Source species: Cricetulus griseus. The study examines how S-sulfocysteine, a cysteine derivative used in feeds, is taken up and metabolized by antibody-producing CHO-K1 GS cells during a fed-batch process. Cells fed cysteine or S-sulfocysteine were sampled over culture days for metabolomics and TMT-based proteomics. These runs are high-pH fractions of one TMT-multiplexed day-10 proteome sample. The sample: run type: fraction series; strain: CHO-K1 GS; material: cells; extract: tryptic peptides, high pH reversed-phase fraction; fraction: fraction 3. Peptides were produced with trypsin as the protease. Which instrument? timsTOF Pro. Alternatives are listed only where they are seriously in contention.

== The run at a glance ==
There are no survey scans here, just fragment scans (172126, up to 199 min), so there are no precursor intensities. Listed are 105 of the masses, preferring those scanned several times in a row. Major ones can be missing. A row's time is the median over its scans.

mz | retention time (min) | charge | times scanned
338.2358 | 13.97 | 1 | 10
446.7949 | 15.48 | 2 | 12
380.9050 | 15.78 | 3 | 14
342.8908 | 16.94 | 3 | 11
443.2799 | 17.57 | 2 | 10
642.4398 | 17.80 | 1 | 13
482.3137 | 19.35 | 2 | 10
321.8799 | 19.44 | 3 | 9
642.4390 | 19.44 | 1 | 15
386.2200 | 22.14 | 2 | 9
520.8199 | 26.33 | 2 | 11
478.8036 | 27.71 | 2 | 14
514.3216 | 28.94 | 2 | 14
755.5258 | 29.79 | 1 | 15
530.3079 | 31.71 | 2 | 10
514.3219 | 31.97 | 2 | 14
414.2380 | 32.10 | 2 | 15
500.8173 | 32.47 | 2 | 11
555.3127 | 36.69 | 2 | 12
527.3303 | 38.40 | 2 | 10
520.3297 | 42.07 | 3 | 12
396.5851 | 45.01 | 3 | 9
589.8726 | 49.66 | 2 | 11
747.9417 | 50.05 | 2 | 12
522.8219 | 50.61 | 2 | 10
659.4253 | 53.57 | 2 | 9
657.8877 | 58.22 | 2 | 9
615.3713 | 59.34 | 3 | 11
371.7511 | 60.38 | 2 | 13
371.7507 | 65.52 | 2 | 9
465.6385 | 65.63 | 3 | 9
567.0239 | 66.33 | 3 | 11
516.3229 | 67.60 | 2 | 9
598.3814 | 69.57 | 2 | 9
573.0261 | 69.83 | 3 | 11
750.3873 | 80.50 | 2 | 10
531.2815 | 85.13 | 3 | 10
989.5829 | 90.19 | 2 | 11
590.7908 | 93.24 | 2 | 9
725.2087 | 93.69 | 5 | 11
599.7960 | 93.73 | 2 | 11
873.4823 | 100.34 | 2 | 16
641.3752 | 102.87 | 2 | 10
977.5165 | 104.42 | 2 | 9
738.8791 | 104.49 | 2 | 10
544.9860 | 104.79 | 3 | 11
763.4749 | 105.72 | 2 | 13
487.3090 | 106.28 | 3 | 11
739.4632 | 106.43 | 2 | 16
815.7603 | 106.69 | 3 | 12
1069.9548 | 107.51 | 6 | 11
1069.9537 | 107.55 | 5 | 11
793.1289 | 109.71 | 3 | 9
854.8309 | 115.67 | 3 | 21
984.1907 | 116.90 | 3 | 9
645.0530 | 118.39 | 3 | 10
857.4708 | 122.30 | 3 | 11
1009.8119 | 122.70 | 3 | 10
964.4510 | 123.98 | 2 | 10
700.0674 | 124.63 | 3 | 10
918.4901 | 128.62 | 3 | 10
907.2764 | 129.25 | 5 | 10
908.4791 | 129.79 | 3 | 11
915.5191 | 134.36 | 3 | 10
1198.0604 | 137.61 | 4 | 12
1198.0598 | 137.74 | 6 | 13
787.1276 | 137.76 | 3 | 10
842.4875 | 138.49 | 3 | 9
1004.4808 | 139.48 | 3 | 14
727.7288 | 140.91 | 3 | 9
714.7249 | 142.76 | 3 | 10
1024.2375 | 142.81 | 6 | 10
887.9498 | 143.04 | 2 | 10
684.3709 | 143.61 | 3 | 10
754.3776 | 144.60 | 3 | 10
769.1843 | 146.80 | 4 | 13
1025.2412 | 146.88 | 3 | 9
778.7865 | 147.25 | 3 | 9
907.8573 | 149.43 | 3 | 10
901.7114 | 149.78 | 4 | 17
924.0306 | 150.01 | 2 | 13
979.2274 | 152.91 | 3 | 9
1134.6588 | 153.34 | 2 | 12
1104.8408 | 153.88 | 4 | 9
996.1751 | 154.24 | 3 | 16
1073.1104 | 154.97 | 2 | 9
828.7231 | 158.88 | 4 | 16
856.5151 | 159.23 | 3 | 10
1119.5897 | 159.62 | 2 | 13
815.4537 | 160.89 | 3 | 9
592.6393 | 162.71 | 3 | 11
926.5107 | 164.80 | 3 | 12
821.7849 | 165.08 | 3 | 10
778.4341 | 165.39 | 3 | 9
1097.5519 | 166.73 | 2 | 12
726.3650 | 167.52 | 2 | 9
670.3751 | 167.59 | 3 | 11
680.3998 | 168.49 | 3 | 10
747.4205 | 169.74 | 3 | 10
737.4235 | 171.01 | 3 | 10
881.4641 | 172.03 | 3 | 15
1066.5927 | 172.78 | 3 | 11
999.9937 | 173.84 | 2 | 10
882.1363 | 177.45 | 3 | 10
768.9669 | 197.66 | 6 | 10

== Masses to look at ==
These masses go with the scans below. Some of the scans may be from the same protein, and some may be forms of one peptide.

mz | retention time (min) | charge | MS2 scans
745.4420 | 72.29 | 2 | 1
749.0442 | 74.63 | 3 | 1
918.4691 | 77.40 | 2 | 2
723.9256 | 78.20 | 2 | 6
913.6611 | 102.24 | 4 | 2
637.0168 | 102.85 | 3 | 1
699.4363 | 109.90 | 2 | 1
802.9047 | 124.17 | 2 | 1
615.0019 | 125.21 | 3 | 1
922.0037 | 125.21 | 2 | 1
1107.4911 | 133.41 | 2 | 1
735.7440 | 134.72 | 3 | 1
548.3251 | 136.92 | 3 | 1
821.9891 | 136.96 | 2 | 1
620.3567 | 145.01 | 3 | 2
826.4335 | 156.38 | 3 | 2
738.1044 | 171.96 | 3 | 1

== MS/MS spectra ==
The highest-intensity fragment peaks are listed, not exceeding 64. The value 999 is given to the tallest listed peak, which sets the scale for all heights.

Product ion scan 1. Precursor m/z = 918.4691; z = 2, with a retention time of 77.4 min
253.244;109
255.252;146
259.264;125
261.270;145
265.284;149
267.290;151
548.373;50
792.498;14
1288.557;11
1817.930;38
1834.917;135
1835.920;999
Top candidate: [TMTpro]-SGTSSC[Carbamidomethyl]C[Carbamidomethyl]PFPK[TMTpro] [possible, 60%]
Annotation: y2 at 548.37 | y4 at 792.50 | b9 at 1288.56 | precursor at 1835.92

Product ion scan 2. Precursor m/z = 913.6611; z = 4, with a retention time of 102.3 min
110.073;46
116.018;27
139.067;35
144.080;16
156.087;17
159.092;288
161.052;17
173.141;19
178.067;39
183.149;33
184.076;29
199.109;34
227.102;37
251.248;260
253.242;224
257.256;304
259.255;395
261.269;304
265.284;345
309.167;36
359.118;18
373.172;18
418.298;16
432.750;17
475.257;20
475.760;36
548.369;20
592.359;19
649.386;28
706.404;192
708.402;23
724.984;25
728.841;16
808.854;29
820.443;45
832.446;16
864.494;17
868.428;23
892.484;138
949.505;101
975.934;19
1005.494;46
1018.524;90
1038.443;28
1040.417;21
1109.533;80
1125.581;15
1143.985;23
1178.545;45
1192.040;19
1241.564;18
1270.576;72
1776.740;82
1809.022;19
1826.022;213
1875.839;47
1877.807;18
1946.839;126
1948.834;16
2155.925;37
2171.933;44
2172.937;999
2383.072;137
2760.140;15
Top candidate: [TMTpro]-LSSGGWGC[Carbamidomethyl]C[Carbamidomethyl]PIPEAVC[Carbamidomethyl]C[Carbamidomethyl]ADHQHC[Carbamidomethyl]C[Carbamidomethyl]PK[TMTpro] [confident, 99%]
Annotation: H immonium at 110.07 | W immonium at 159.09 | internal PE-CO at 199.11 | internal PE at 227.10 | b1 at 418.30 | y2 at 548.37 | b3 at 592.36 | b4 at 649.39 | b5 at 706.40 | y3 at 708.40 | y15+++ at 724.98 | y9++ at 728.84 | y10++ at 808.85 | a6 at 864.49 | y4 at 868.43 | b6 at 892.48 | b7 at 949.51 | y5 at 1005.49 | y14++ at 1038.44 | b8 at 1109.53 | y17++ at 1192.04 | y11 at 1776.74 | y13 at 1946.84 | y15-NH3 at 2155.93 | y15 at 2172.94 | y17 at 2383.07 | y20 at 2760.14

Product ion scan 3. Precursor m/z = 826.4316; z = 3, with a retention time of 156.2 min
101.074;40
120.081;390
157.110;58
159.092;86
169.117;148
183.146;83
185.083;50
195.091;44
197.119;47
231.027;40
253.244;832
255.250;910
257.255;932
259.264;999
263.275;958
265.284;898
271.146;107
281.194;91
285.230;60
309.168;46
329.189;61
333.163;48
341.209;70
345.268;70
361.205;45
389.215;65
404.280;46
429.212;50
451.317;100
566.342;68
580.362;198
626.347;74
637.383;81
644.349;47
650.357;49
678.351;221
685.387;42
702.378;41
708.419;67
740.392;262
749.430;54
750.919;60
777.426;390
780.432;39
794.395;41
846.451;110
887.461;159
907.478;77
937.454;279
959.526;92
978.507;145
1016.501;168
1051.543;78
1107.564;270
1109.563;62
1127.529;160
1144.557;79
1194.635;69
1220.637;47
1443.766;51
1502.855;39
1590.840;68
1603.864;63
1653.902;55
Top candidate: [TMTpro]-VC[Carbamidomethyl]NVC[Carbamidomethyl]LGILQEFC[Carbamidomethyl]EK[TMTpro] [confident, 99%]
Annotation: F immonium at 120.08 | b1 at 404.28 | y1 at 451.32 | y2 at 580.36 | a3 at 650.36 | b3 at 678.35 | y3 at 740.39 | a4 at 749.43 | b4 at 777.43 | y4 at 887.46 | b5 at 937.45 | y5 at 1016.50 | b7 at 1107.56 | y6-NH3 at 1127.53 | y6 at 1144.56 | b8 at 1220.64 | b10-H2O at 1443.77 | b11 at 1590.84

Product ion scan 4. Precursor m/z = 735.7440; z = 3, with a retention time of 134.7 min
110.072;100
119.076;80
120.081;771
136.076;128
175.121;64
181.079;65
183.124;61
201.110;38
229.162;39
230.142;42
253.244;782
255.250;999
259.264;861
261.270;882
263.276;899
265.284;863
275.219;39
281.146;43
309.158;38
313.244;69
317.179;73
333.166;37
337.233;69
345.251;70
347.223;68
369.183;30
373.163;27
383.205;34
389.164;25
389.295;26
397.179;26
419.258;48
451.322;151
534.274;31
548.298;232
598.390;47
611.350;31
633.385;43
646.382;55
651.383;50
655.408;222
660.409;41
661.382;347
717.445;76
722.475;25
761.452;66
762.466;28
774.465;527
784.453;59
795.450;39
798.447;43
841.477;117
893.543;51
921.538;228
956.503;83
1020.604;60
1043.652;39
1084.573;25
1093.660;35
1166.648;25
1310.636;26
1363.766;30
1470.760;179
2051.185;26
Top candidate: [TMTpro]-NEILFVTQDGEGFK[TMTpro] [confident, 99%]
Annotation: F immonium at 120.08 | b1 at 419.26 | y1 at 451.32 | y7-NH3++ at 534.27 | b2 at 548.30 | y2 at 598.39 | a3 at 633.39 | y3 at 655.41 | b3 at 661.38 | b4 at 774.47 | y4 at 784.45 | y5 at 841.48 | a5 at 893.54 | b5 at 921.54 | y6 at 956.50 | b6 at 1020.60 | y7 at 1084.57

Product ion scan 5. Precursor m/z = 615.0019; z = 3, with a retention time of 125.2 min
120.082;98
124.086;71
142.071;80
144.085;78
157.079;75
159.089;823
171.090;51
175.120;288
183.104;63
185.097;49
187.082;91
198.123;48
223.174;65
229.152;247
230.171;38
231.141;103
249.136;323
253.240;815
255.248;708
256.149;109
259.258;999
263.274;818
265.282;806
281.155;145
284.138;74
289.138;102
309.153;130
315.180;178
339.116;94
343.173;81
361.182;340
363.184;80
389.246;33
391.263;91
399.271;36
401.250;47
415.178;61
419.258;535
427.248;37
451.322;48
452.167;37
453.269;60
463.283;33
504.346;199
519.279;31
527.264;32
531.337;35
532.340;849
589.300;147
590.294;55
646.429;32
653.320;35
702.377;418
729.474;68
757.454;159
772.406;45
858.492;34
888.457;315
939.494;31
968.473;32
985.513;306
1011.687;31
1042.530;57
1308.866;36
Top candidate: [TMTpro]-NLPQTPWIIDGER [confident, 99%]
Annotation: W immonium at 159.09 | y1 at 175.12 | y3-H2O at 343.17 | y3 at 361.18 | a1 at 391.26 | b1 at 419.26 | a2 at 504.35 | b2 at 532.34 | y5 at 589.30 | y6 at 702.38 | b4 at 757.45 | b5 at 858.49 | y7 at 888.46 | y8-NH3 at 968.47 | y8 at 985.51

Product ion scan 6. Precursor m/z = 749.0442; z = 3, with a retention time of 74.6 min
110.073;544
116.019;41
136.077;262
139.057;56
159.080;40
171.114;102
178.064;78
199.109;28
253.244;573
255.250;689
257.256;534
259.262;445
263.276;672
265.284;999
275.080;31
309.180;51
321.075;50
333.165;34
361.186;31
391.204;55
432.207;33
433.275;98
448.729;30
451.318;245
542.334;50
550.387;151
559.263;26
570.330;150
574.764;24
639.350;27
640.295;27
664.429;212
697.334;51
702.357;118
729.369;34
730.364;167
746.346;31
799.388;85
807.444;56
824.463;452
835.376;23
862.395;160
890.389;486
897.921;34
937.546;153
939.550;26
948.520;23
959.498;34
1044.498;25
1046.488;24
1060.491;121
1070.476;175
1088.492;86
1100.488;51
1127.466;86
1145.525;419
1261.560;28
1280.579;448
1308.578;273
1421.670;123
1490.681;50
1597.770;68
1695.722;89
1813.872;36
Top candidate: [TMTpro]-QHC[Carbamidomethyl]C[Carbamidomethyl]PTGYIC[Carbamidomethyl]NVK[TMTpro] [confident, 99%]
Annotation: H immonium at 110.07 | Y immonium at 136.08 | internal PT-CO at 171.11 | internal PT at 199.11 | internal C[Carbamidomethyl]N at 275.08 | b1 at 433.28 | y1 at 451.32 | a2 at 542.33 | y2 at 550.39 | b2 at 570.33 | y3 at 664.43 | a3 at 702.36 | b3 at 730.36 | y4-NH3 at 807.44 | y4 at 824.46 | a4 at 862.40 | b4 at 890.39 | b12++ at 897.92 | y5 at 937.55 | b6-H2O at 1070.48 | b6 at 1088.49 | b7 at 1145.53 | a8 at 1280.58 | b8 at 1308.58 | b9 at 1421.67 | b11 at 1695.72

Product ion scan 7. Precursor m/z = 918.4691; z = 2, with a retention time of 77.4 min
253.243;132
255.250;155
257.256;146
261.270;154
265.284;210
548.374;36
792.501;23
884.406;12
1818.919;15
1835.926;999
Top candidate: [TMTpro]-SGTSSC[Carbamidomethyl]C[Carbamidomethyl]PFPK[TMTpro] [probable, 85%]
Annotation: y2 at 548.37 | y4 at 792.50 | b6 at 884.41 | precursor at 1835.93

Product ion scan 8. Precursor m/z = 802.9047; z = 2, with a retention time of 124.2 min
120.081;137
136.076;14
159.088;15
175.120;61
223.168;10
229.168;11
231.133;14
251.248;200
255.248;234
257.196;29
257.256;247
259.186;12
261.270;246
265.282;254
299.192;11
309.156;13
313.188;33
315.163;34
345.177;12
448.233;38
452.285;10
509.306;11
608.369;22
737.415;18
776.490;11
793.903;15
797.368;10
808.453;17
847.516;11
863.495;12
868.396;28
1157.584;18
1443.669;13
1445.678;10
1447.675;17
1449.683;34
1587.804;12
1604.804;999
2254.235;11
Top candidate: [TMTpro]-FGVEAFSDC[Carbamidomethyl]LR [probable, 90%]
Annotation: F immonium at 120.08 | y1 at 175.12 | y3 at 448.23 | b1 at 452.29 | b2 at 509.31 | b3 at 608.37 | b4 at 737.42 | precursor-H2O++ at 793.90 | y6 at 797.37 | b5 at 808.45 | y7 at 868.40 | b8 at 1157.58 | precursor at 1604.80

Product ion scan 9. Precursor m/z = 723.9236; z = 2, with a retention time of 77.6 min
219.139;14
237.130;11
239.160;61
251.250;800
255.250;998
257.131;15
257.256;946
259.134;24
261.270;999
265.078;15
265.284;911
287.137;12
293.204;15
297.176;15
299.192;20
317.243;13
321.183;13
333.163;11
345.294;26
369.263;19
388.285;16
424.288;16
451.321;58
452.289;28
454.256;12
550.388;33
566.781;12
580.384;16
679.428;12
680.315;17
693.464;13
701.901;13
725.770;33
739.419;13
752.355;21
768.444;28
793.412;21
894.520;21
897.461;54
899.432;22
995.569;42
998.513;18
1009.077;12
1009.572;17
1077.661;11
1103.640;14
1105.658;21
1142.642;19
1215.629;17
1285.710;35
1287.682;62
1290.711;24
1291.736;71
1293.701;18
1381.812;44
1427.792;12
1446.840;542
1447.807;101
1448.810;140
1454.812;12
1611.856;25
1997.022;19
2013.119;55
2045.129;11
Top candidate: [TMTpro]-FTSQEVK[TMTpro] [probable, 90%]
Annotation: a1 at 424.29 | y1 at 451.32 | b1 at 452.29 | y2 at 550.39 | y3 at 679.43 | y5 at 894.52 | b5 at 897.46 | y6 at 995.57 | precursor at 1446.84

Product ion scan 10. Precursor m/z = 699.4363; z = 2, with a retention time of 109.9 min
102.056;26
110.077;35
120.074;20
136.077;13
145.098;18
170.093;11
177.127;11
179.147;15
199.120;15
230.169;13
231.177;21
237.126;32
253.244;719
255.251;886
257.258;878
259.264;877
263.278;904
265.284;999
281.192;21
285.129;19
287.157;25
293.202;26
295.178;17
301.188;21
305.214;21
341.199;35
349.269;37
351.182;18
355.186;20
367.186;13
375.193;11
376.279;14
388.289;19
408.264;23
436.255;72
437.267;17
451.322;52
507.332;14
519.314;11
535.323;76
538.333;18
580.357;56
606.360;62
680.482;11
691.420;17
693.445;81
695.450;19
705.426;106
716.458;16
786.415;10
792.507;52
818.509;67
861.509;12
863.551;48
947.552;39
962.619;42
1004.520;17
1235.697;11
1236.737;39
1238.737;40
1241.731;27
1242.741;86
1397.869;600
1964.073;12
Top candidate: [TMTpro]-MVAVLEK[TMTpro] [probable, 90%]
Annotation: E immonium at 102.06 | intact tag at 305.21 | a1 at 408.26 | b1 at 436.26 | y1 at 451.32 | a2 at 507.33 | b2 at 535.32 | y2 at 580.36 | b3 at 606.36 | y3 at 693.45 | b4 at 705.43 | y4 at 792.51 | b5 at 818.51 | y5 at 863.55 | b6 at 947.55 | y6 at 962.62 | precursor at 1397.87

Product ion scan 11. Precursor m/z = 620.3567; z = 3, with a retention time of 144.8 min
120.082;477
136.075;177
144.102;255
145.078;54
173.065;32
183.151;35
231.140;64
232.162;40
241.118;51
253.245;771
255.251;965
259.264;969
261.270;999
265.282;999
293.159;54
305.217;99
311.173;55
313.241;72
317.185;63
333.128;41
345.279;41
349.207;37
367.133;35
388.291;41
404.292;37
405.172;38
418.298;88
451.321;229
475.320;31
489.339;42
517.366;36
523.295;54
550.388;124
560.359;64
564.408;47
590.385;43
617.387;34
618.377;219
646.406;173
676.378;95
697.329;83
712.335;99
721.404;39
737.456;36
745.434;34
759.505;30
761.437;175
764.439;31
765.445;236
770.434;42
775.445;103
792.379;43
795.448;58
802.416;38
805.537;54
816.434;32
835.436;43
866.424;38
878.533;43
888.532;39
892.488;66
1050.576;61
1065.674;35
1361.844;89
Top candidate: [TMTpro]-LAEFLGDQMVK[TMTpro] [confident, 99%]
Annotation: F immonium at 120.08 | b1 at 418.30 | y1 at 451.32 | b2 at 489.34 | y2 at 550.39 | a3 at 590.39 | b3 at 618.38 | a4 at 737.46 | b4 at 765.45 | b5 at 878.53 | b7 at 1050.58

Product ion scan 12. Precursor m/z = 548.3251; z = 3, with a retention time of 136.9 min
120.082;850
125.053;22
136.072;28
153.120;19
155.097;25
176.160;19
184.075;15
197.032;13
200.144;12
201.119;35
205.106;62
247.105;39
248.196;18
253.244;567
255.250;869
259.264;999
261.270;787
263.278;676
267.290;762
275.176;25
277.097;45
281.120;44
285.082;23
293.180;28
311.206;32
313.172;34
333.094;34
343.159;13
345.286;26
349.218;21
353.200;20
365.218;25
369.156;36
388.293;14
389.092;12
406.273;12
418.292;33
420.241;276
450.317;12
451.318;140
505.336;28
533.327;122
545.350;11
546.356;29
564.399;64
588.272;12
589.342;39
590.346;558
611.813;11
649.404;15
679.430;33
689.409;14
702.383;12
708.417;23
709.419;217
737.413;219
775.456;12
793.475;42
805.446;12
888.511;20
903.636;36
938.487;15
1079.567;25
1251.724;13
Top candidate: [TMTpro]-DIGFLNDLK[TMTpro] [confident, 99%]
Annotation: F immonium at 120.08 | internal LND at 343.16 | b1 at 420.24 | y1 at 451.32 | a2 at 505.34 | b2 at 533.33 | y2 at 564.40 | b3 at 590.35 | y3 at 679.43 | a4 at 709.42 | b4 at 737.41 | y4-H2O at 775.46 | y4 at 793.48 | b7 at 1079.57

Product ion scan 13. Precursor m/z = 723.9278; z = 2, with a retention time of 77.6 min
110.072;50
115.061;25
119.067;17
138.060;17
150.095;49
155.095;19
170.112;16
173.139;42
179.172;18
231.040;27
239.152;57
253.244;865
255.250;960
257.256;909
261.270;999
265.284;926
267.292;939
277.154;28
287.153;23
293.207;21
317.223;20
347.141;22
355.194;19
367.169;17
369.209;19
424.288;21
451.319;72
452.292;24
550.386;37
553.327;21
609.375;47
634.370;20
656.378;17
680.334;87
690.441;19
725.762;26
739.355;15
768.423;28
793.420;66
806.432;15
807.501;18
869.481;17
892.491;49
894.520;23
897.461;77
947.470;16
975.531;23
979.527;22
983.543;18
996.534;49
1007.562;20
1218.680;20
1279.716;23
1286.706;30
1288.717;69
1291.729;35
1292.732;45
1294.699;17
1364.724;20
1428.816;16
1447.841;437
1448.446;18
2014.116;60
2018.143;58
Same precursor as scan 9 and at about the same time. Shared peaks include that scan's b5, y1, y2 and y5.
Top candidate: [TMTpro]-FTSQEVK[TMTpro] [probable, 90%]
Annotation: a1 at 424.29 | y1 at 451.32 | y2 at 550.39 | b2 at 553.33 | b4 at 768.42 | y4 at 807.50 | y5 at 894.52 | b5 at 897.46 | b6 at 996.53

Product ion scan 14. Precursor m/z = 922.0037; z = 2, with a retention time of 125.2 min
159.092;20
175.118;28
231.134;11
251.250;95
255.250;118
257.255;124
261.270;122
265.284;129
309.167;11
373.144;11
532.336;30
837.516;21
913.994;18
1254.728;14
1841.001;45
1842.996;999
Top candidate: [TMTpro]-NLPQTPWIIDGER [probable, 90%]
Annotation: W immonium at 159.09 | y1 at 175.12 | b2 at 532.34 | b8 at 1254.73 | precursor at 1843.00

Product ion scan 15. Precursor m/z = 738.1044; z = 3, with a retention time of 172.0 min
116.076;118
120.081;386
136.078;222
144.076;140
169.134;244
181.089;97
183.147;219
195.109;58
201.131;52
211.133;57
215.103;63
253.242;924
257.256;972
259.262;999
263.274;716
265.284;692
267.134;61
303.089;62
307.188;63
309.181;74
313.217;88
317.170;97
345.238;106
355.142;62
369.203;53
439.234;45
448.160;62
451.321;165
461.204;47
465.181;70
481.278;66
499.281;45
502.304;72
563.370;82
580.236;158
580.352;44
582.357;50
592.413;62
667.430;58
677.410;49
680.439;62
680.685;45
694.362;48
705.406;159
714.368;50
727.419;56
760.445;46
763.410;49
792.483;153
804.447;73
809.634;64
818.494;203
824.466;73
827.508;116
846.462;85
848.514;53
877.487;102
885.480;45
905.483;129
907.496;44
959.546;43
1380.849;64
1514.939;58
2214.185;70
Top candidate: [TMTpro]-LASEIPVLEEFPLVPVR [likely, 70%]; or [TMTpro]-GSQGPK[TMTpro]GSRGSPGK[TMTpro] [unlikely, 10%]
More than one peptide fits the precursor and some of the fragments.
Annotation (top candidate): F immonium at 120.08 | y6 at 680.44 | b4 at 705.41 | b5 at 818.49 | y7 at 827.51

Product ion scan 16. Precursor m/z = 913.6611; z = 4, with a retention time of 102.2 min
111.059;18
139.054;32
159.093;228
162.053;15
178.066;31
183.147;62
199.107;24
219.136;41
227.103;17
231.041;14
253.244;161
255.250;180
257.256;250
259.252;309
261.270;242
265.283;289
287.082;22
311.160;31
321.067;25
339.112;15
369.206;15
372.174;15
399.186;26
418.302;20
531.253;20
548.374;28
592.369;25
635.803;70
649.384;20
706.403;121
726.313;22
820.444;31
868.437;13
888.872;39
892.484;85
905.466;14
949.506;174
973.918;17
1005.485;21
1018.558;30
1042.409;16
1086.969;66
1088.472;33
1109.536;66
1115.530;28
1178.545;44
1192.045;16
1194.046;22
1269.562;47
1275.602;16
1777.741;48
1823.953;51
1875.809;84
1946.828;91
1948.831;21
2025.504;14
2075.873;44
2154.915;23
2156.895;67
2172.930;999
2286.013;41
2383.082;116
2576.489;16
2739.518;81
Same precursor as scan 2 and at about the same time. Shared peaks include scan 2's b8, y2, y4, y5, y13, y15, y17 and y17++.
Top candidate: [TMTpro]-LSSGGWGC[Carbamidomethyl]C[Carbamidomethyl]PIPEAVC[Carbamidomethyl]C[Carbamidomethyl]ADHQHC[Carbamidomethyl]C[Carbamidomethyl]PK[TMTpro] [confident, 99%]
Annotation: W immonium at 159.09 | internal PE-CO at 199.11 | internal PE at 227.10 | internal C[Carbamidomethyl]C[Carbamidomethyl] at 321.07 | b1 at 418.30 | y2 at 548.37 | b3 at 592.37 | y7++ at 635.80 | b4 at 649.38 | b5 at 706.40 | y4 at 868.44 | y11++ at 888.87 | b6 at 892.48 | b7 at 949.51 | y13++ at 973.92 | y5 at 1005.49 | y15++ at 1086.97 | b8 at 1109.54 | y17++ at 1192.05 | b9 at 1269.56 | y12 at 1875.81 | y13 at 1946.83 | y14 at 2075.87 | y15-H2O at 2154.92 | y15 at 2172.93 | y16 at 2286.01 | y17 at 2383.08

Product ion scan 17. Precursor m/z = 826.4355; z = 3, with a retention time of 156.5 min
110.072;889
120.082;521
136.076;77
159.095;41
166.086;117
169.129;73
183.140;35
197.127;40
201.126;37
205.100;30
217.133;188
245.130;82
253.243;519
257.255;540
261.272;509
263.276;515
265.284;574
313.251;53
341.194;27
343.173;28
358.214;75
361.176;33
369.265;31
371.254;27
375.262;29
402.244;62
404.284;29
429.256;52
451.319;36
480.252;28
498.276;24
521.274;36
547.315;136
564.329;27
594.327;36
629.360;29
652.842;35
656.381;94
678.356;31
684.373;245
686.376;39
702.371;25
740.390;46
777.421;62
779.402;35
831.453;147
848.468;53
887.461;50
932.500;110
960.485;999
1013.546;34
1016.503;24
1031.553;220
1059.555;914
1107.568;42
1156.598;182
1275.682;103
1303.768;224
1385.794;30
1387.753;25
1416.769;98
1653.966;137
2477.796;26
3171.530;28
The same precursor as scan 3 and at about the same time. The peaks in common include that scan's b1, b3, b4, b7, y1, y3, y4 and y5.
Top candidate: [TMTpro]-VC[Carbamidomethyl]NVC[Carbamidomethyl]LGILQEFC[Carbamidomethyl]EK[TMTpro] [probable, 90%]
Annotation: F immonium at 120.08 | b1 at 404.28 | y1 at 451.32 | b3 at 678.36 | y3 at 740.39 | b4 at 777.42 | y4 at 887.46 | y5 at 1016.50 | b7 at 1107.57

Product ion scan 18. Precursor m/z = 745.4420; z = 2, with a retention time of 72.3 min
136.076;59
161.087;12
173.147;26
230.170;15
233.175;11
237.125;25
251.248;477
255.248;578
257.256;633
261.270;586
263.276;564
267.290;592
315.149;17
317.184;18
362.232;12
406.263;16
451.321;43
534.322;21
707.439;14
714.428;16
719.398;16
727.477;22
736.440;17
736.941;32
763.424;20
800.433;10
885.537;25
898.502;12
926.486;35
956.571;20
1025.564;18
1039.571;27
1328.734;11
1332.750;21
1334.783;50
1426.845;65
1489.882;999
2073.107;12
Top candidate: [TMTpro]-TQAGTYIK[TMTpro] [probable, 90%]
Annotation: Y immonium at 136.08 | b1 at 406.26 | y1 at 451.32 | b2 at 534.32 | y3 at 727.48 | precursor-H2O++ at 736.44 | precursor-NH3++ at 736.94 | b5 at 763.42 | y5 at 885.54 | a6 at 898.50 | b6 at 926.49 | y6 at 956.57 | b7 at 1039.57 | precursor at 1489.88

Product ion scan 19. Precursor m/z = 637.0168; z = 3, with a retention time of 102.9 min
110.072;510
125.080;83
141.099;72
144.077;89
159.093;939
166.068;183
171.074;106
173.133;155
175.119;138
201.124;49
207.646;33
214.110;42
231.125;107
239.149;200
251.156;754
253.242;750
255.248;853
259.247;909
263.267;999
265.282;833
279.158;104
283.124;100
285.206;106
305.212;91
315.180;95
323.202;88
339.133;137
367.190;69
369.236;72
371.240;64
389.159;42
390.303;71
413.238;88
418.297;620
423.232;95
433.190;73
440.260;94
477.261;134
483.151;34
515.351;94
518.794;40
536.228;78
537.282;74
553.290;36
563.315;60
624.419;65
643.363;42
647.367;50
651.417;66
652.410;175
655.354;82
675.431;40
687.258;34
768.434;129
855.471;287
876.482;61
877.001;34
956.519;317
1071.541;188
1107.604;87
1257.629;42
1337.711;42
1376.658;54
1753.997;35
Top candidate: [TMTpro]-IPHWDTSLTNPAPR [confident, 99%]
Annotation: H immonium at 110.07 | W immonium at 159.09 | y1 at 175.12 | intact tag at 305.21 | a1 at 390.30 | b1 at 418.30 | y4-NH3 at 423.23 | y4 at 440.26 | b5++ at 477.26 | b2 at 515.35 | internal PHWD at 536.23 | y5-NH3 at 537.28 | a3 at 624.42 | b3 at 652.41 | y6 at 655.35 | y7 at 768.43 | y8 at 855.47 | y9 at 956.52 | y10 at 1071.54 | y11 at 1257.63 | b9-H2O at 1337.71 | y12-H2O at 1376.66

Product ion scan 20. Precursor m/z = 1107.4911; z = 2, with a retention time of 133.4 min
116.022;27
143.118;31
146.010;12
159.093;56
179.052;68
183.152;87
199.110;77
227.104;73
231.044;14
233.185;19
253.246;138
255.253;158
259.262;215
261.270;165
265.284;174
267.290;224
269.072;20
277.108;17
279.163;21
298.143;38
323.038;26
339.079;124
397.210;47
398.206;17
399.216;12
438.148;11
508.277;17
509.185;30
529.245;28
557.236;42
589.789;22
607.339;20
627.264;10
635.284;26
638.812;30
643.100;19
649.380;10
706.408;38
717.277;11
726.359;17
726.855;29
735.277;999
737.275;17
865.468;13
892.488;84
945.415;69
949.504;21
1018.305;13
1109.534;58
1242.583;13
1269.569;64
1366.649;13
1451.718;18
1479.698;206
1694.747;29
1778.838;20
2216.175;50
Relative to scan 2, the neutral mass is about 1437.65 Da lighter. Recurring here: that scan's b4, b5, b6, b7 and b8. Shifted by that mass: that scan's y13 to 509.19 (y4 here), y15 to 735.28 (y6 here), y17 to 945.42 (y8 here).
Top candidate: [TMTpro]-LSSGGWGC[Carbamidomethyl]C[Carbamidomethyl]PIPEAVC[Carbamidomethyl]C[Carbamidomethyl] [confident, 99%]
Annotation: W immonium at 159.09 | y1 at 179.05 | internal PE at 227.10 | y2 at 339.08 | internal PEAV at 397.21 | y3 at 438.15 | internal PIPEA at 508.28 | y4 at 509.19 | internal PEAVC[Carbamidomethyl] at 557.24 | b4 at 649.38 | b5 at 706.41 | y6-H2O at 717.28 | y6 at 735.28 | b6 at 892.49 | y8 at 945.42 | b7 at 949.50 | b8 at 1109.53 | b9 at 1269.57 | a11 at 1451.72 | b11 at 1479.70

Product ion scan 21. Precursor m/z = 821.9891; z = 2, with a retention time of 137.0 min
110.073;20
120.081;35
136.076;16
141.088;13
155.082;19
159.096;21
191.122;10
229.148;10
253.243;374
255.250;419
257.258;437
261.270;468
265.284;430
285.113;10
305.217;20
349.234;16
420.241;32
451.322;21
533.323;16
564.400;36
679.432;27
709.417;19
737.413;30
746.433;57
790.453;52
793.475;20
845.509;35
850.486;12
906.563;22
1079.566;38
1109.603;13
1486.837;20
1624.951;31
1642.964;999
The same neutral mass as scan 12, in a different charge state and at about the same time. Shared peaks include that scan's b1, b2, b4, b7, y1, y2, y3 and y4.
Top candidate: [TMTpro]-DIGFLNDLK[TMTpro] [probable, 90%]
Annotation: F immonium at 120.08 | b1 at 420.24 | y1 at 451.32 | b2 at 533.32 | y2 at 564.40 | y3 at 679.43 | a4 at 709.42 | b4 at 737.41 | y4 at 793.48 | b5 at 850.49 | y5 at 906.56 | b7 at 1079.57 | precursor at 1642.96

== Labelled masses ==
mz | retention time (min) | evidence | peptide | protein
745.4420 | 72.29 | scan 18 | [TMTpro]-TQAGTYIK[TMTpro] | Pus10
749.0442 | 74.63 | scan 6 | [TMTpro]-QHC[Carbamidomethyl]C[Carbamidomethyl]PTGYIC[Carbamidomethyl]NVK[TMTpro] | Grn
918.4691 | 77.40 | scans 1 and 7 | [TMTpro]-SGTSSC[Carbamidomethyl]C[Carbamidomethyl]PFPK[TMTpro] | Grn
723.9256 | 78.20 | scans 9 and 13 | [TMTpro]-FTSQEVK[TMTpro] | Pus10
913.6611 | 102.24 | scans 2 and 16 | [TMTpro]-LSSGGWGC[Carbamidomethyl]C[Carbamidomethyl]PIPEAVC[Carbamidomethyl]C[Carbamidomethyl]ADHQHC[Carbamidomethyl]C[Carbamidomethyl]PK[TMTpro] | Grn
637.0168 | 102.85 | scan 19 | [TMTpro]-IPHWDTSLTNPAPR | Grn
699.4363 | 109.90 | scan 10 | [TMTpro]-MVAVLEK[TMTpro] | Grn
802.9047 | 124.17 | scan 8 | [TMTpro]-FGVEAFSDC[Carbamidomethyl]LR | Bdh1
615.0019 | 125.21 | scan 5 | [TMTpro]-NLPQTPWIIDGER | Pus10
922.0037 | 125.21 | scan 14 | [TMTpro]-NLPQTPWIIDGER | Pus10
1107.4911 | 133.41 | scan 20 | [TMTpro]-LSSGGWGC[Carbamidomethyl]C[Carbamidomethyl]PIPEAVC[Carbamidomethyl]C[Carbamidomethyl] | Grn
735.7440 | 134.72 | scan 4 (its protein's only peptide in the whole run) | [TMTpro]-NEILFVTQDGEGFK[TMTpro] | Inhibitor of Bruton tyrosine kinase (A0A9J7FRT4) (rests on one peptide)
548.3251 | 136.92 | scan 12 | [TMTpro]-DIGFLNDLK[TMTpro] | Pus10
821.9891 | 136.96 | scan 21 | [TMTpro]-DIGFLNDLK[TMTpro] | Pus10
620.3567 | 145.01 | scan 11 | [TMTpro]-LAEFLGDQMVK[TMTpro] | DNA polymerase epsilon catalytic subunit (A0A8C2LTS9)
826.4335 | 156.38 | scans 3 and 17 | [TMTpro]-VC[Carbamidomethyl]NVC[Carbamidomethyl]LGILQEFC[Carbamidomethyl]EK[TMTpro] | Pus10
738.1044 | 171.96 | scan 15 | [TMTpro]-LASEIPVLEEFPLVPVR (uncertain) | DNA polymerase epsilon catalytic subunit (A0A8C2LTS9), if the peptide is right

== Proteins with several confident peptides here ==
- Scans 2, 6, 7, 10, 16, 19 and 20: 6 peptides of Progranulin (Grn, A0A8C2QF35). These scans cover residues 91-101, 395-420, 436-442, 493-505 and 589-602 of its 605 residues. Scan 1 may belong here too.
- Scans 3, 5, 9, 12, 13, 14, 17, 18 and 21: 5 peptides of tRNA pseudouridine synthase Pus10 (Pus10, A0A061IIR2). These scans cover residues 106-120, 298-310, 366-372, 426-434 and 478-485 of its 527 residues.